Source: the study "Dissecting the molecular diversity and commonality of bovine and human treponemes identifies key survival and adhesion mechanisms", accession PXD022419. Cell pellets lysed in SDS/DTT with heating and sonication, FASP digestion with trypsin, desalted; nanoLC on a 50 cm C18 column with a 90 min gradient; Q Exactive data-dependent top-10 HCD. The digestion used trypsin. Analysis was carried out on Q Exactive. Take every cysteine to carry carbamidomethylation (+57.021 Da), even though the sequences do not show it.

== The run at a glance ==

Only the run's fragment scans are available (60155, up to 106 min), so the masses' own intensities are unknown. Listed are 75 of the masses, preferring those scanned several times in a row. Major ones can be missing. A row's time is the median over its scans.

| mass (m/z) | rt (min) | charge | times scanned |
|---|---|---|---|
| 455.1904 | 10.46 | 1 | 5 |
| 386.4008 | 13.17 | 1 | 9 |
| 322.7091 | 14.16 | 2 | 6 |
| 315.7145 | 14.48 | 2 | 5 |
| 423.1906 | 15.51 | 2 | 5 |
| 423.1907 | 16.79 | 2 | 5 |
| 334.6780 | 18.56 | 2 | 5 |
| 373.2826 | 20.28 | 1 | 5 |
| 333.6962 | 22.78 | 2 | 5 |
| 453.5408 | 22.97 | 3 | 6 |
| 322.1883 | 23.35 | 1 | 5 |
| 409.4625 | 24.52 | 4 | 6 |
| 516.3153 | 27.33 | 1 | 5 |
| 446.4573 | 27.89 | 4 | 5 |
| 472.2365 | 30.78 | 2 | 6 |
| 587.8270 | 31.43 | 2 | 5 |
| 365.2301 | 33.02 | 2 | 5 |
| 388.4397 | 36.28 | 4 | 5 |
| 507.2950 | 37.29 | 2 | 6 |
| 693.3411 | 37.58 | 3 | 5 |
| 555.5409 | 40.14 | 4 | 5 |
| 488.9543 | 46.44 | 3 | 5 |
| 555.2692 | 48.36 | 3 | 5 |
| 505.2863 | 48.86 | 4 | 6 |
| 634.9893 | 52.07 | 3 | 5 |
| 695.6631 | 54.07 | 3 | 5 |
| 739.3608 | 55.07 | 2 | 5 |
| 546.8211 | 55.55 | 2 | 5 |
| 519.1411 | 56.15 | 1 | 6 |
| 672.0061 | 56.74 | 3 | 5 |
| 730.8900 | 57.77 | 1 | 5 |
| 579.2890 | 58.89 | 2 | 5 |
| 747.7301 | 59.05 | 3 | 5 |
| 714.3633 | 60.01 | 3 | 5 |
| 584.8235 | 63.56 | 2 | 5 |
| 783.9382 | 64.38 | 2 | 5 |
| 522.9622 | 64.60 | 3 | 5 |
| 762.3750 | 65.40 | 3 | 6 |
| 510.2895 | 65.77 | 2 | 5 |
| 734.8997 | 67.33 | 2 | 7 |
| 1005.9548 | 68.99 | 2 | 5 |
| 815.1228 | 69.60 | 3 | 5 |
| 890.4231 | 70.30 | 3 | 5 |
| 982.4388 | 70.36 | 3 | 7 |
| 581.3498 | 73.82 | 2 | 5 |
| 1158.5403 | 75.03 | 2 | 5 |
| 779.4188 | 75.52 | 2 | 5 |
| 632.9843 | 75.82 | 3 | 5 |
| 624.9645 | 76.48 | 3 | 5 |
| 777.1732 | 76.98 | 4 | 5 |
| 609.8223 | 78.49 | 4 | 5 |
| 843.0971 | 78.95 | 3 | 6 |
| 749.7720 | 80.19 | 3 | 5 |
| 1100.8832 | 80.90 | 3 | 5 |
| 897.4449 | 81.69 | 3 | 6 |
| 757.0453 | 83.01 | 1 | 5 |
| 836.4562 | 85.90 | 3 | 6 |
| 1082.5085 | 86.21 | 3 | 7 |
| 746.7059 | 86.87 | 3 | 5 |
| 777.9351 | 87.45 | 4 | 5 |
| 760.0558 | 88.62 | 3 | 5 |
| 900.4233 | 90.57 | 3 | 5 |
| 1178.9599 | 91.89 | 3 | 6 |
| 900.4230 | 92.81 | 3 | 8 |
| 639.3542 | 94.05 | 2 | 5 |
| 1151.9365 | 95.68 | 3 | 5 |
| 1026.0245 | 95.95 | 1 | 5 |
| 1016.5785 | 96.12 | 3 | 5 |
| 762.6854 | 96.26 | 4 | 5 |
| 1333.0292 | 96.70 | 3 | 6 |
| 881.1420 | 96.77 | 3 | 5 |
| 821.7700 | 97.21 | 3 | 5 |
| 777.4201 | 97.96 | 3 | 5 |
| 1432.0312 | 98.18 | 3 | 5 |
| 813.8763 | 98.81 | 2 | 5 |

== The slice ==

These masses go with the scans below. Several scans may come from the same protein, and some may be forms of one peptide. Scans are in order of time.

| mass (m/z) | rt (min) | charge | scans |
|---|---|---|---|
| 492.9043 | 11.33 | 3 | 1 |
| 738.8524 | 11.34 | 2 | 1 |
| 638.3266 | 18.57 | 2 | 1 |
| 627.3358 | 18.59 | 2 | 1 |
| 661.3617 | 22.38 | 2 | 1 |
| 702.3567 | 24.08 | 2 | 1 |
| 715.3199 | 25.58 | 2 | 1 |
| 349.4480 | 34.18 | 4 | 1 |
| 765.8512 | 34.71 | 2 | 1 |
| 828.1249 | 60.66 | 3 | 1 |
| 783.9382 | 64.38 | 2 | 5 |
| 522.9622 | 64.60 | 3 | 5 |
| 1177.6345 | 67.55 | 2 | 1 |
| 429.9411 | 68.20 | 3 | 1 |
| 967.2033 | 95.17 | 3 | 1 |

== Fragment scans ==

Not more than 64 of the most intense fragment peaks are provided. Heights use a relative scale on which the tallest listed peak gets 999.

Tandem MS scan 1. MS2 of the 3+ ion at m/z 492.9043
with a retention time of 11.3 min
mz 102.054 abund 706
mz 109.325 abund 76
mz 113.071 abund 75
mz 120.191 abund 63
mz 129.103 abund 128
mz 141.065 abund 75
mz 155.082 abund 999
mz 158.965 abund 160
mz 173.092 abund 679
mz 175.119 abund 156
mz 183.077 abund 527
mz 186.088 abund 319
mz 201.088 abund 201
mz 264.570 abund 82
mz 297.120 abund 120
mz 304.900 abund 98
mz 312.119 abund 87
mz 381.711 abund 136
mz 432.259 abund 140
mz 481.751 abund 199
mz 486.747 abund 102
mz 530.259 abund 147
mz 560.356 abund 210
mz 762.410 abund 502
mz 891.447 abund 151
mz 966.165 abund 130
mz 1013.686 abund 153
Interpreted peaks:
y1 +R	175.119
y3 +KE	432.259
y4 +K	560.356
y6 +SD	762.410
y6(2+)	381.711
y7 +E	891.447
y8(2+) +A	481.751
b2 +EA	201.088
y9-17(2+)	530.259
b2-18	183.077
b3-18	312.119
a1	102.054
a2	173.092
int. AN	186.088
Interpretation: EAEANAESDKKER
Estimated probability: 99%

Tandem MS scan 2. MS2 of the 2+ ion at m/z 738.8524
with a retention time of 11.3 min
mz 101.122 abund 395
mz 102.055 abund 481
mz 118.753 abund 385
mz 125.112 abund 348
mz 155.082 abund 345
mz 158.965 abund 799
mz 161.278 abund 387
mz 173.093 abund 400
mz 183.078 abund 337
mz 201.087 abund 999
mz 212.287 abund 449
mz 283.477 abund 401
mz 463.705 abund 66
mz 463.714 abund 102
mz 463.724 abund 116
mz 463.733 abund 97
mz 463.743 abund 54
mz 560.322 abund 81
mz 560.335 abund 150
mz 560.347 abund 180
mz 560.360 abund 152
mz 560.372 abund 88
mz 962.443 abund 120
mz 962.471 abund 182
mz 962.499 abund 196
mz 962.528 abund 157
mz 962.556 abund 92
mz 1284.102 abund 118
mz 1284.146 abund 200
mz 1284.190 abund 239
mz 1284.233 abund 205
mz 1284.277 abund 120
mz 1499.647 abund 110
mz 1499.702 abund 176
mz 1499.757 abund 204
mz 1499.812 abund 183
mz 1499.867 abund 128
Interpreted peaks:
y4	560.347
y8	962.499
b2 +EA	201.087
b2-18	183.078
a1	102.055
a2	173.093
Interpretation: EAEANAESDKKER
Estimated probability: 90%

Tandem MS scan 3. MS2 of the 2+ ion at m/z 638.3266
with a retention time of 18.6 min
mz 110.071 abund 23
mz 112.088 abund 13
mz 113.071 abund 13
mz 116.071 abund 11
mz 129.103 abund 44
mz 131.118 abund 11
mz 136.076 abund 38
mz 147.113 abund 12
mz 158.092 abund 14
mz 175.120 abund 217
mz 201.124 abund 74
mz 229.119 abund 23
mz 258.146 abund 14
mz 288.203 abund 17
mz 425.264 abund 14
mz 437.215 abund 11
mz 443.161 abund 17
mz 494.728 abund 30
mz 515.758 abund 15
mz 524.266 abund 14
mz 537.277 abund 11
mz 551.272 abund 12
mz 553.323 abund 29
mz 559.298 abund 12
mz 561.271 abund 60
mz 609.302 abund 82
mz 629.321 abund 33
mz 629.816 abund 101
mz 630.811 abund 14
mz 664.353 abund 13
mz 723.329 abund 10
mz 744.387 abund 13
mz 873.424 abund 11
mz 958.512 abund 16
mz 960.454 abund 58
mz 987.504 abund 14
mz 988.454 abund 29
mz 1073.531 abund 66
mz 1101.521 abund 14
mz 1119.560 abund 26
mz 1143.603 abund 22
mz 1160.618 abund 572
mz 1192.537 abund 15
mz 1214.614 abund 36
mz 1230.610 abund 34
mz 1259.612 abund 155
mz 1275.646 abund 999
Interpreted peaks:
y1 +R	175.120
y2 +I	288.203
y3 +H	425.264
y4 +Q	553.323
y9(2+)	524.266
y10 +L	1160.618
b2 +DL	229.119
b7	723.329
b9 +QH	988.454
b9(2+)	494.728
b10 +I	1101.521
b10(2+)	551.272
y1-17	158.092
y9-17(2+)	515.758
y10-17	1143.603
a2	201.124
a3	258.146
a9	960.454
a10	1073.531
prec-18(2+)	629.321
prec-17(2+)	629.816
prec	1275.646
Imm-H	110.071
Imm-R-17	112.088
Interpretation: DLGTGKEQHIR with a sodium ion in place of a proton (+21.982 Da) (unlocalised)
Estimated probability: 90%

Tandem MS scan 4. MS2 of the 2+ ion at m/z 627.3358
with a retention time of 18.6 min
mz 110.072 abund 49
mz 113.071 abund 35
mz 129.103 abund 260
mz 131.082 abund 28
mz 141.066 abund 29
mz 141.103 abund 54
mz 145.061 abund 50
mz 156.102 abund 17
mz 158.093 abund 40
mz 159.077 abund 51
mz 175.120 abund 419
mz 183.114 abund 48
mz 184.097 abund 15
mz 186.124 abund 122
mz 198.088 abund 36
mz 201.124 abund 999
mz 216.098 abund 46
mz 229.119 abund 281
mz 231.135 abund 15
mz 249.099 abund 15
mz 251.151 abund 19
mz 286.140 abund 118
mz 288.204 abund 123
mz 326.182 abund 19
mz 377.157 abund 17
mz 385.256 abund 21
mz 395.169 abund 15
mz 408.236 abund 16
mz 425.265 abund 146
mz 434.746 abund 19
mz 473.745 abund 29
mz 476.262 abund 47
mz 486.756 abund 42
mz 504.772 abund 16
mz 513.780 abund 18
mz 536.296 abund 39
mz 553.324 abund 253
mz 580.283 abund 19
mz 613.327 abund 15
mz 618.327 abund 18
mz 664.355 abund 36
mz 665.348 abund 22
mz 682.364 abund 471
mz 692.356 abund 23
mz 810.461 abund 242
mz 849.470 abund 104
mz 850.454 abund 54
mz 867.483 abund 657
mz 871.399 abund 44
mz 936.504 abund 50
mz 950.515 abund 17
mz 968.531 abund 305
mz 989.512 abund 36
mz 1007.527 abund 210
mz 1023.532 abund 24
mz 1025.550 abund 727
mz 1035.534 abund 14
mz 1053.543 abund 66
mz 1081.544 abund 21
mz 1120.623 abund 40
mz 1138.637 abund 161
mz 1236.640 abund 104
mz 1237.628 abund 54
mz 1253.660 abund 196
Relative to scan 3, the neutral mass is about 21.98 Da lighter. The peaks in common include scan 3's b2, y1, y2, y3 and y4. Moved by the same mass: that scan's y10 to 1138.637.
Interpreted peaks:
y1 +R	175.120
y2 +I	288.204
y3 +H	425.265
y4 +Q	553.324
y5 +E	682.364
y6 +K	810.461
y7 +G	867.483
y8 +T	968.531
y9 +G	1025.550
y10 +L	1138.637
b2 +DL	229.119
b3 +G	286.140
y1-17	158.093
y3-17	408.236
y4-17	536.296
y5-18	664.355
y7-18	849.470
y7-17	850.454
y8-18	950.515
y9-17(2+)	504.772
y10-18	1120.623
a2	201.124
prec-18(2+)	618.327
prec	1253.660
int. GT-28	131.082
int. GT-18	141.066
int. GT	159.077
int. GK	186.124
int. HI	251.151
int. EQH-18	377.157
int. EQH	395.169
Imm-H	110.072
Interpretation: DLGTGKEQHIR
Estimated probability: 99%
Further peaks fit a co-eluting peptide: SGASSPNRNPLR/2 at m/z 628.33, with b2 145.061, b3 216.098, y3 385.256, b9 871.399, b11 1081.544

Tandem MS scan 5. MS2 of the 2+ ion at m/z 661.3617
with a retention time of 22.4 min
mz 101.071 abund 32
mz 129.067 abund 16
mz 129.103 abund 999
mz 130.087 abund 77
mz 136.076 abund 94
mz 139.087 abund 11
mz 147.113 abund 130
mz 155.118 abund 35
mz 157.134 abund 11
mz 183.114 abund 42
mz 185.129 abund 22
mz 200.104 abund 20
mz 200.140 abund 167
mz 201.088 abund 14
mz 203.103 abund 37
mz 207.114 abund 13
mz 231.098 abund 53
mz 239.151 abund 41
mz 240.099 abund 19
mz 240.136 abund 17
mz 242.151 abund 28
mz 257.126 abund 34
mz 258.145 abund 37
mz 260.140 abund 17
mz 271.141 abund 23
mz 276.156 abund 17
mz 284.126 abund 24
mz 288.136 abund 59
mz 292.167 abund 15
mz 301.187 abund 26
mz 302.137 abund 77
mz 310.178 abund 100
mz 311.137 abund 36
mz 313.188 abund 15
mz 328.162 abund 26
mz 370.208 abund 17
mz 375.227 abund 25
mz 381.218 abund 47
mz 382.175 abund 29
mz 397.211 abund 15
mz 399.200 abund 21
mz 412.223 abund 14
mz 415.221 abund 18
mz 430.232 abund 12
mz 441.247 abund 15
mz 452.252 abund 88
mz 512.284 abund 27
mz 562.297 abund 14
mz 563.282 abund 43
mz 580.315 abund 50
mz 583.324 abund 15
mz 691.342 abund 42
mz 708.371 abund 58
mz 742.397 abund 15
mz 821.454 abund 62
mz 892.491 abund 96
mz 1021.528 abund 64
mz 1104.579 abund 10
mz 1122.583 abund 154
Interpreted peaks:
y1 +K	147.113
y2 +Y	310.178
y3 +A	381.218
y4 +A	452.252
y5 +Q	580.315
y6 +Q	708.371
y7 +L	821.454
y8 +A	892.491
y9 +E	1021.528
y10 +T	1122.583
b2 +AK	200.140
b3 +T	301.187
b4 +E	430.232
y1-18	129.103
y1-17	130.087
y2-18	292.167
y5-17	563.282
y6-17	691.342
y10-18	1104.579
b2-17	183.114
b4-18	412.223
int. AL-28	157.134
int. AL	185.129
int. QA	200.104
int. EA	201.088
int. TE-28	203.103
int. TE	231.098
int. LQ	242.151
int. QQ	257.126
int. QAA	271.141
int. TEA-18	284.126
int. TEA	302.137
int. ALQ	313.188
int. QQA	328.162
int. LQQ	370.208
int. QQAA	399.200
int. TEAL	415.221
int. ALQQ	441.247
Imm-Q	101.071
Imm-Y	136.076
Interpretation: AKTEALQQAAYK
Estimated probability: 99%

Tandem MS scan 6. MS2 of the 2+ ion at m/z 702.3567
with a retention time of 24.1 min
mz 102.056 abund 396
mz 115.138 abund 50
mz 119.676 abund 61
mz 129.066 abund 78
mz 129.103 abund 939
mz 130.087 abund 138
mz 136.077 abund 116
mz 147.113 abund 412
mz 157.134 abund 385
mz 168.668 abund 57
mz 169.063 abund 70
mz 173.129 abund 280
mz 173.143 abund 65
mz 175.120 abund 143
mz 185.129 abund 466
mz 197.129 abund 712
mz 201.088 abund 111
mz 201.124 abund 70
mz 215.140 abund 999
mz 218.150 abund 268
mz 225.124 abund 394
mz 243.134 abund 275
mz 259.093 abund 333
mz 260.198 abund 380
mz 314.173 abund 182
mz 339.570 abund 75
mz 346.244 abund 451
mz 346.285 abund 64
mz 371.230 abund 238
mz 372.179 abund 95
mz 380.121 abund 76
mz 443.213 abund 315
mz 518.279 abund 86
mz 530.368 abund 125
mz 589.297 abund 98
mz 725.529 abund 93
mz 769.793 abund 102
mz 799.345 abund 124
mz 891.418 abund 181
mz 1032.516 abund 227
Interpreted peaks:
y1 +K	147.113
y2 +A	218.150
y3 +K	346.244
y5 +AI	530.368
y10	1032.516
b2 +EL	243.134
b3 +E	372.179
y1-18	129.103
y1-17	130.087
y2-17	201.124
b2-18	225.124
a1	102.056
a2	215.140
Interpretation: ELEGDNTDAIKAK
Estimated probability: 99%

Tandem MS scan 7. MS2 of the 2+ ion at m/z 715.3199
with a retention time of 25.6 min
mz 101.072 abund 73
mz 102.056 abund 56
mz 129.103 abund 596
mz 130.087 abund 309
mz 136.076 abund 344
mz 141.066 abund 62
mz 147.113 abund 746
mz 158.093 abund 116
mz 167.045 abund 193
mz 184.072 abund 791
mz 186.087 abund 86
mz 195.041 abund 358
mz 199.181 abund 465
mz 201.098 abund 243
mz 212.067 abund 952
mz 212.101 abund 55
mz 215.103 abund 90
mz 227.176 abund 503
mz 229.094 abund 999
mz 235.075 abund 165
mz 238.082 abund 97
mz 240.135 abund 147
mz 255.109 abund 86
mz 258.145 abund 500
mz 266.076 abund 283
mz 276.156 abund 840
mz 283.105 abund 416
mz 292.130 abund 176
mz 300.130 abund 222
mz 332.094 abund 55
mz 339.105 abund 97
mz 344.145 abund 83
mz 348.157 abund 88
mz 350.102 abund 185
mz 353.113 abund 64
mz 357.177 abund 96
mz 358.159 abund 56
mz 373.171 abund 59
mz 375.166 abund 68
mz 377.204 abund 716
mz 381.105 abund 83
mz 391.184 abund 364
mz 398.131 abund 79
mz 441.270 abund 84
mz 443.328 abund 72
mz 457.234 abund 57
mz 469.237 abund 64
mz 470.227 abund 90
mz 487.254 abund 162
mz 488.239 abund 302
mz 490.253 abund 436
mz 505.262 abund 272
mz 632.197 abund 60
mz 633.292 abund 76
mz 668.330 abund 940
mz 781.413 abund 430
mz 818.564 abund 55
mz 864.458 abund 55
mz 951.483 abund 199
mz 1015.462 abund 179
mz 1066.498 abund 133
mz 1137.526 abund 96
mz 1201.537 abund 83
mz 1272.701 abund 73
Interpreted peaks:
y1 +K	147.113
y2 +E	276.156
y3 +T	377.204
y4 +Q	505.262
y5 +Y	668.330
y6 +I	781.413
y10	1201.537
b2 +NN	229.094
b3 +A	300.130
y1-18	129.103
y1-17	130.087
y2-18	258.145
y4-18	487.254
y4-17	488.239
y8-64	951.483
b2-17	212.067
b3-17	283.105
b4-17	398.131
b6-17	632.197
a2	201.098
int. NA-28	158.093
int. NA	186.087
int. SM[Oxidation]	235.075
int. YQ	292.130
int. DSM[Oxidation]-18	332.094
int. SM[Oxidation]I	348.157
int. DSM[Oxidation]	350.102
Imm-Q	101.072
Imm-E	102.056
Imm-Y	136.076
Interpretation: NNADSM[Oxidation]IYQTEK
Estimated probability: 99%

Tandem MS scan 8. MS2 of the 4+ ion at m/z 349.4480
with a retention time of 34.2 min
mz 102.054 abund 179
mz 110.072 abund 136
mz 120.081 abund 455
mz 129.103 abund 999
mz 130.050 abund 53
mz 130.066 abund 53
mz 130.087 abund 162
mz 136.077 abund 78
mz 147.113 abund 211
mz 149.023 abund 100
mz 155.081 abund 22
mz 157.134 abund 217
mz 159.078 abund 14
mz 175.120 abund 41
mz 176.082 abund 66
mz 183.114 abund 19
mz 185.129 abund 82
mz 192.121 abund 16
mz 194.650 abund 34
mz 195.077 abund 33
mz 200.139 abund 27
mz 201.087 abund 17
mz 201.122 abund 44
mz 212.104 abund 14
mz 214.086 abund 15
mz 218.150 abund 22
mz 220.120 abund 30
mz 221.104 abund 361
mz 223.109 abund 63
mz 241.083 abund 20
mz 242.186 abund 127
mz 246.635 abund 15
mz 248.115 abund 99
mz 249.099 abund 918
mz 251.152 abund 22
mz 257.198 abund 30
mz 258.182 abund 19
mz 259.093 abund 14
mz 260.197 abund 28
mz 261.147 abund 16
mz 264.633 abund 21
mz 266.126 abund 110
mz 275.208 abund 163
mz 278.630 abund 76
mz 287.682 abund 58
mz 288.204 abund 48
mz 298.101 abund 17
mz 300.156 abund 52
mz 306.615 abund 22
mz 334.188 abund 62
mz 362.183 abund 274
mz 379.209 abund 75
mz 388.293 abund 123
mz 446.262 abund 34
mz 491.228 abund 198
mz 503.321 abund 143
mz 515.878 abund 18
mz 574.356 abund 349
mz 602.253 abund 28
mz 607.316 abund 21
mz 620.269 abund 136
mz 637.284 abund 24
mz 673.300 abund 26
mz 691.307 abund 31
Interpreted peaks:
y1 +K	147.113
y2 +K	275.208
y3 +L	388.293
y3(2+)	194.650
y4 +D	503.321
y5 +A	574.356
y5(2+)	287.682
y5(3+)	192.121
b2 +QH	266.126
b3 +I	379.209
y1-18	129.103
y1-17	130.087
y2-18	257.198
y2-17	258.182
b2-18	248.115
b2-17	249.099
b3-17	362.183
b4-17	491.228
b5-17	620.269
b6-17	691.307
int. AI-28	157.134
int. AI	185.129
int. EA	201.087
int. EE-18	241.083
int. LK	242.186
int. HI	251.152
int. EE	259.093
int. IAD	300.156
Imm-E	102.054
Imm-H	110.072
Interpretation: QHIEEAIADLKK
Estimated probability: 99%

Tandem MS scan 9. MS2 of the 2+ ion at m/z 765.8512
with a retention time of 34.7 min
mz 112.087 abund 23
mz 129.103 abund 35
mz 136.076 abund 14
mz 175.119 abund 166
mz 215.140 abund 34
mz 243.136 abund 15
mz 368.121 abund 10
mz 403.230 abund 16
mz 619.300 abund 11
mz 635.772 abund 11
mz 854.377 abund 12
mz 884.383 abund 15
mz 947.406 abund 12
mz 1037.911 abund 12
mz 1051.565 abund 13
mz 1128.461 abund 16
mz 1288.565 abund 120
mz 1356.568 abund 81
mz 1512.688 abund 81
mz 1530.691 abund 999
Interpreted peaks:
y1 +R	175.119
y3 +ID	403.230
y5 +SE	619.300
y12	1288.565
b2 +IE	243.136
b11	1128.461
b13 +ID	1356.568
y12-18(2+)	635.772
a2	215.140
prec	1530.691
Imm-R-17	112.087
Interpretation: IESSSGLSESEIDR plus a sodium ion in place of a proton (+21.982 Da), site not determined
Estimated probability: 40%
Not ruled out: none of these (prob. 60%)

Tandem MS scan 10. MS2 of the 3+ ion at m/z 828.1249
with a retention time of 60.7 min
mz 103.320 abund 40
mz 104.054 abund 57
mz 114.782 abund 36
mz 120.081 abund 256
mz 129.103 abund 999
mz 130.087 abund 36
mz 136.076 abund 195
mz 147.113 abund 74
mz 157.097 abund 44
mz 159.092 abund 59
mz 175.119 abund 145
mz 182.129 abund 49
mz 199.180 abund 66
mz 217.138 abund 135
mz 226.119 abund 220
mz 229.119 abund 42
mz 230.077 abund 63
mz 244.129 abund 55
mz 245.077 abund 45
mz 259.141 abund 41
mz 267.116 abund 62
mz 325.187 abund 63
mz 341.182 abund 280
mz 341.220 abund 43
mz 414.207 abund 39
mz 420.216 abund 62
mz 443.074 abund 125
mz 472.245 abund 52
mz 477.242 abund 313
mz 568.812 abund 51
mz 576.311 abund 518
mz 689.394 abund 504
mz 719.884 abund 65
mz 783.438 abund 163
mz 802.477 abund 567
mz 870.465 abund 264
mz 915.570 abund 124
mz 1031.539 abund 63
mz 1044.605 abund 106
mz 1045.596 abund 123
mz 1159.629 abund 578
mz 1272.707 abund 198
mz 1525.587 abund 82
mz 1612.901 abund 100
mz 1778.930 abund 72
Interpreted peaks:
y1 +R	175.119
y4 +GST	420.216
y5 +G	477.242
y6 +V	576.311
y7 +L	689.394
y8 +L	802.477
y9 +I	915.570
y10 +E	1044.605
y11 +D	1159.629
y12 +I	1272.707
y15 +PDK	1612.901
b8	783.438
b9 +S	870.465
b14(2+)	719.884
y2-17	259.141
b2-18	182.129
int. VG-28	129.103
int. VG	157.097
int. ID	229.119
int. ND	230.077
int. DK	244.129
int. DE	245.077
int. PDK	341.182
Interpretation: KALNDAGISPDKIDEILLVGGSTR
Estimated probability: 99%

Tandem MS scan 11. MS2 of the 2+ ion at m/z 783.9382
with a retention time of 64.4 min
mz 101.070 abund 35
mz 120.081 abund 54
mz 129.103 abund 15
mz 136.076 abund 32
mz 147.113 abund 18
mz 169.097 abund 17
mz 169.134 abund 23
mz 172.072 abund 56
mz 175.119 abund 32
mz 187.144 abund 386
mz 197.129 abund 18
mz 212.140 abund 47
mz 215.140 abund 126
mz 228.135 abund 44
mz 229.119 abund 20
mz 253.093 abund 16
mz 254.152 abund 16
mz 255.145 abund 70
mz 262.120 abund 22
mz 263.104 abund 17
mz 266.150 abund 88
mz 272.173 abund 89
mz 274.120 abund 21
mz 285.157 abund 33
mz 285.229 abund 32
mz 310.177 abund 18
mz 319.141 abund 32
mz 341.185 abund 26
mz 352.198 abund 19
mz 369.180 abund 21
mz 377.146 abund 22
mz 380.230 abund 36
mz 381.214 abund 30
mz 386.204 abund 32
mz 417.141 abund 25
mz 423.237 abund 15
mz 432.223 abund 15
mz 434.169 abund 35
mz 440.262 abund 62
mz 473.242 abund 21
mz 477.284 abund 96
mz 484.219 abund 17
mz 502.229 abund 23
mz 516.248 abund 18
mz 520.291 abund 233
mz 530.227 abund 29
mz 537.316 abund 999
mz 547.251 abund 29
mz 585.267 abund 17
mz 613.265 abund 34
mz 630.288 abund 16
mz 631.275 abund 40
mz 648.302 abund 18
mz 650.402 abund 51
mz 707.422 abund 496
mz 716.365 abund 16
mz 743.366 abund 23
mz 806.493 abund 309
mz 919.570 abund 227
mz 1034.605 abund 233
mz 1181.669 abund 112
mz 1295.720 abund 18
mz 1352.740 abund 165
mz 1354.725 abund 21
Interpreted peaks:
y1 +R	175.119
y2 +P	272.173
y4 +PA	440.262
y5 +P	537.316
y6 +I	650.402
y7 +G	707.422
y8 +V	806.493
y9 +L	919.570
y10 +D	1034.605
y11 +F	1181.669
y13 +GN	1352.740
b2 +TL	215.140
b4 +GN	386.204
b6 +FD	648.302
b13	1295.720
y2-17	255.145
y4-17	423.237
y5-17	520.291
b2-18	197.129
b3-18	254.152
b4-17	369.180
b5-17	516.248
b6-18	630.288
b6-17	631.275
b7-18	743.366
a2	187.144
int. PA	169.097
int. GN	172.072
int. DL	229.119
int. NF	262.120
int. FD	263.104
int. PPA	266.150
int. LGN	285.157
int. GNF	319.141
int. NFD	377.146
int. LGNF	432.223
int. GNFD	434.169
Imm-F	120.081
Interpretation: TLGNFDLVGIPPAPR
Estimated probability: 99%

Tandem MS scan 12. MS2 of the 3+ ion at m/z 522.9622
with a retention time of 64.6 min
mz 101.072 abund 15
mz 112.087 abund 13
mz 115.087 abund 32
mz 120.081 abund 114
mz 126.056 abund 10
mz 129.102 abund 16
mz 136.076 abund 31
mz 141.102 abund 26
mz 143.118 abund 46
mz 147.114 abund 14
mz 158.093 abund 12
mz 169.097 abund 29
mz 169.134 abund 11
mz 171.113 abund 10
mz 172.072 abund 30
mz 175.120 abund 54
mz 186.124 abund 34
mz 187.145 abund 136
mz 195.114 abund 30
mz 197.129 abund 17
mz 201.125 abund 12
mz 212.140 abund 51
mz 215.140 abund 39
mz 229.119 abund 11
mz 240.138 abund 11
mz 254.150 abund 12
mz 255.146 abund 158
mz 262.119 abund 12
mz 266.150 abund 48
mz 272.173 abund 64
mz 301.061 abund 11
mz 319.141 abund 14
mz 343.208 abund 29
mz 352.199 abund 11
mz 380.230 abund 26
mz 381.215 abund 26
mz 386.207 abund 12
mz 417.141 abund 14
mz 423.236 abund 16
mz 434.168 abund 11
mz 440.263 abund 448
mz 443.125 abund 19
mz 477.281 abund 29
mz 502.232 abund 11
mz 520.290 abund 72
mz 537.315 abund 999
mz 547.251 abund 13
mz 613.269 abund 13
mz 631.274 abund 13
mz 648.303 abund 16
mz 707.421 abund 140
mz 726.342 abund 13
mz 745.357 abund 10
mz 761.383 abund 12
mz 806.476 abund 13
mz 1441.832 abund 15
The same neutral mass as scan 11, in a different charge state and at about the same time. Recurring here: scan 11's b2, b4, b6, y1, y2, y4, y5 and y7.
Interpreted peaks:
y1 +R	175.120
y2 +P	272.173
y3 +A	343.208
y4 +P	440.263
y5 +P	537.315
y7 +GI	707.421
b2 +TL	215.140
b4 +GN	386.207
b6 +FD	648.303
b7 +L	761.383
y1-17	158.093
y2-17	255.146
y4-17	423.236
y5-17	520.290
b2-18	197.129
b3-18	254.150
b6-17	631.274
a2	187.145
int. PA-28	141.102
int. LG-28	143.118
int. PA	169.097
int. LG	171.113
int. GN	172.072
int. PP	195.114
int. DL-28	201.125
int. DL	229.119
int. NF	262.119
int. PPA	266.150
int. GNF	319.141
int. GNFD	434.168
Imm-R-17	112.087
Imm-F	120.081
Interpretation: TLGNFDLVGIPPAPR
Estimated probability: 99%

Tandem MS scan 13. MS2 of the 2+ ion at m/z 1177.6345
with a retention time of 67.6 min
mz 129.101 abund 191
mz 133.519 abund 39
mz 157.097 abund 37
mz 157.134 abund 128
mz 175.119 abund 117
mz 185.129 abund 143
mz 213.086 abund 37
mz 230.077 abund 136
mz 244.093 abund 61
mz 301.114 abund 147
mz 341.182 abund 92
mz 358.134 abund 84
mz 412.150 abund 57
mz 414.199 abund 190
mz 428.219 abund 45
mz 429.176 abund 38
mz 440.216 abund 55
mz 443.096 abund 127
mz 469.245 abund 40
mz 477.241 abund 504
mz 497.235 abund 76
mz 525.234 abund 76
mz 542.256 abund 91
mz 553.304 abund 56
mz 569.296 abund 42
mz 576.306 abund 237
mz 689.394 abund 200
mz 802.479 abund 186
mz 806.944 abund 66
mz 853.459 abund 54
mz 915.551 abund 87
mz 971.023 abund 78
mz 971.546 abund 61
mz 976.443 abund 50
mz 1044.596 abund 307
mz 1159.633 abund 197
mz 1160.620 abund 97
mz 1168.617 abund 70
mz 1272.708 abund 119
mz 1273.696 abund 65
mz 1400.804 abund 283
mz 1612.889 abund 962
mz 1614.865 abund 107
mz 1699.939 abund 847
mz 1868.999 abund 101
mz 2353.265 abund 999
Compared with scan 10, the neutral mass is about 128.10 Da lighter. Shared peaks include scan 10's y6, y7, y8, y9, y10, y11, y12 and y15.
Interpreted peaks:
y1 +R	175.119
y5	477.241
y6 +V	576.306
y7 +L	689.394
y8 +L	802.479
y9 +I	915.551
y10 +E	1044.596
y11 +D	1159.633
y12 +I	1272.708
y13 +K	1400.804
y15 +PD	1612.889
y15(2+)	806.944
y16 +S	1699.939
y19(2+) +AGI	971.023
b2 +AL	185.129
b4 +ND	414.199
b6 +AG	542.256
b6-17	525.234
a2	157.134
prec-18(2+)	1168.617
int. VG-28	129.101
int. VG	157.097
int. PD	213.086
int. ND	230.077
int. DAG	244.093
int. NDA	301.114
int. PDK	341.182
int. NDAG	358.134
int. PDKID	569.296
Interpretation: ALNDAGISPDKIDEILLVGGSTR
Estimated probability: 99%

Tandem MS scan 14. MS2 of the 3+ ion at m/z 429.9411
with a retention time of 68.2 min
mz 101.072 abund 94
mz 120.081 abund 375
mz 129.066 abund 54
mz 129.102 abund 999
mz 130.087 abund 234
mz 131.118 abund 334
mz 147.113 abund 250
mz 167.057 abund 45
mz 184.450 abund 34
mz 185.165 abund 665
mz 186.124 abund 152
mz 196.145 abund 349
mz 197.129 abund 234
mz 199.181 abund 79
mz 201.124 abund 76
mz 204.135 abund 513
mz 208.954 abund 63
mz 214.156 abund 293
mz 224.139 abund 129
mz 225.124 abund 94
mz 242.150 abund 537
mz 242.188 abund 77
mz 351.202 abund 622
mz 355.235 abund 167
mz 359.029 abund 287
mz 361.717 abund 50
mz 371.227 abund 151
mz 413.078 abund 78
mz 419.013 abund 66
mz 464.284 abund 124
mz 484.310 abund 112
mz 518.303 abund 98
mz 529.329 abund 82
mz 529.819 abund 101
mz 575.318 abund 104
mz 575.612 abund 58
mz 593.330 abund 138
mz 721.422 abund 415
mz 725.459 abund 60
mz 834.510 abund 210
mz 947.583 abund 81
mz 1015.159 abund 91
Interpreted peaks:
y1 +K	147.113
y2 +G	204.135
y3 +F	351.202
y4 +I	464.284
y5 +E	593.330
y6 +K	721.422
y7 +I	834.510
y8 +I	947.583
y1-18	129.102
y1-17	130.087
y2-18	186.124
y5-18	575.318
y9-18(2+)	529.329
y9-17(2+)	529.819
a2	185.165
int. LQ-28	214.156
int. LQ	242.150
int. IK	242.188
int. LQI	355.235
int. IKE	371.227
int. IIKE	484.310
Imm-Q	101.072
Imm-F	120.081
Interpretation: VLQIIKEIFGK
Estimated probability: 99%

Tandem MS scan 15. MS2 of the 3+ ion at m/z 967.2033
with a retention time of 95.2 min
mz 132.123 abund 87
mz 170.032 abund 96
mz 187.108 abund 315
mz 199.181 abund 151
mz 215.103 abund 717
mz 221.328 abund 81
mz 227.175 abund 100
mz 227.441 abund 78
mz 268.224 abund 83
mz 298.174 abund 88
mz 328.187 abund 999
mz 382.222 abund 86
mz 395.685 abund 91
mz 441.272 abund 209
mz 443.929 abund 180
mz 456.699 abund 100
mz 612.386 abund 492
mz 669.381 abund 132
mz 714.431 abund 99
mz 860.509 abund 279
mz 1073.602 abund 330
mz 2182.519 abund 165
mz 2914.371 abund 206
Interpreted peaks:
y5	612.386
y7 +FT	860.509
y10 +GGV	1073.602
b2 +DV	215.103
b3 +L	328.187
b4 +L	441.272
b6 +LD	669.381
a2	187.108
int. LL-28	199.181
int. LL	227.175
int. VTP	298.174
Interpretation: DVLLLDVTPLSLGIETM[Oxidation]GGVFTPLINR
Estimated probability: 90%

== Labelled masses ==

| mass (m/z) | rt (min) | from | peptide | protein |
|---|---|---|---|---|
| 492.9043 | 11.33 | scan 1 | EAEANAESDKKER | dnaK |
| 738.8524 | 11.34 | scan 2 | EAEANAESDKKER | dnaK |
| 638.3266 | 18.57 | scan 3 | DLGTGKEQHIR with a sodium ion in place of a proton (+21.982 Da); the site is not settled | dnaK |
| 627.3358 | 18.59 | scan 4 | DLGTGKEQHIR | dnaK |
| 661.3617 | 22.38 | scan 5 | AKTEALQQAAYK | dnaK |
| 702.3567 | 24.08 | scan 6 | ELEGDNTDAIKAK | dnaK |
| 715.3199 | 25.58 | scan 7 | NNADSM[Oxidation]IYQTEK | dnaK |
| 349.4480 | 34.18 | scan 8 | QHIEEAIADLKK | dnaK |
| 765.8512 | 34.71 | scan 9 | IESSSGLSESEIDR, carrying a sodium ion in place of a proton (+21.982 Da) at an undetermined site (only a guess) | dnaK, if the peptide is right |
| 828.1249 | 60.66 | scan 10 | KALNDAGISPDKIDEILLVGGSTR | dnaK |
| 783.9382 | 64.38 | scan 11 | TLGNFDLVGIPPAPR | dnaK |
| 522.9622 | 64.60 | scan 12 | TLGNFDLVGIPPAPR | dnaK |
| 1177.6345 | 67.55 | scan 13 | ALNDAGISPDKIDEILLVGGSTR | dnaK |
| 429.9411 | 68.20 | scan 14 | VLQIIKEIFGK | dnaK |
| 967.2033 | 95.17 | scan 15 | DVLLLDVTPLSLGIETM[Oxidation]GGVFTPLINR | dnaK |

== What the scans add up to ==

- Scans 1, 2, 3, 4, 5, 6, 7, 8, 10, 11, 12, 13, 14 and 15: 11 peptides of Chaperone protein DnaK (dnaK, A0A0B7GVT9, Treponema phagedenis). These scans cover residues 316-339, 343-353, 382-408, 447-461, 484-494, 512-524, 531-542 and 557-591 of its 637 residues. Scan 9 may belong here too.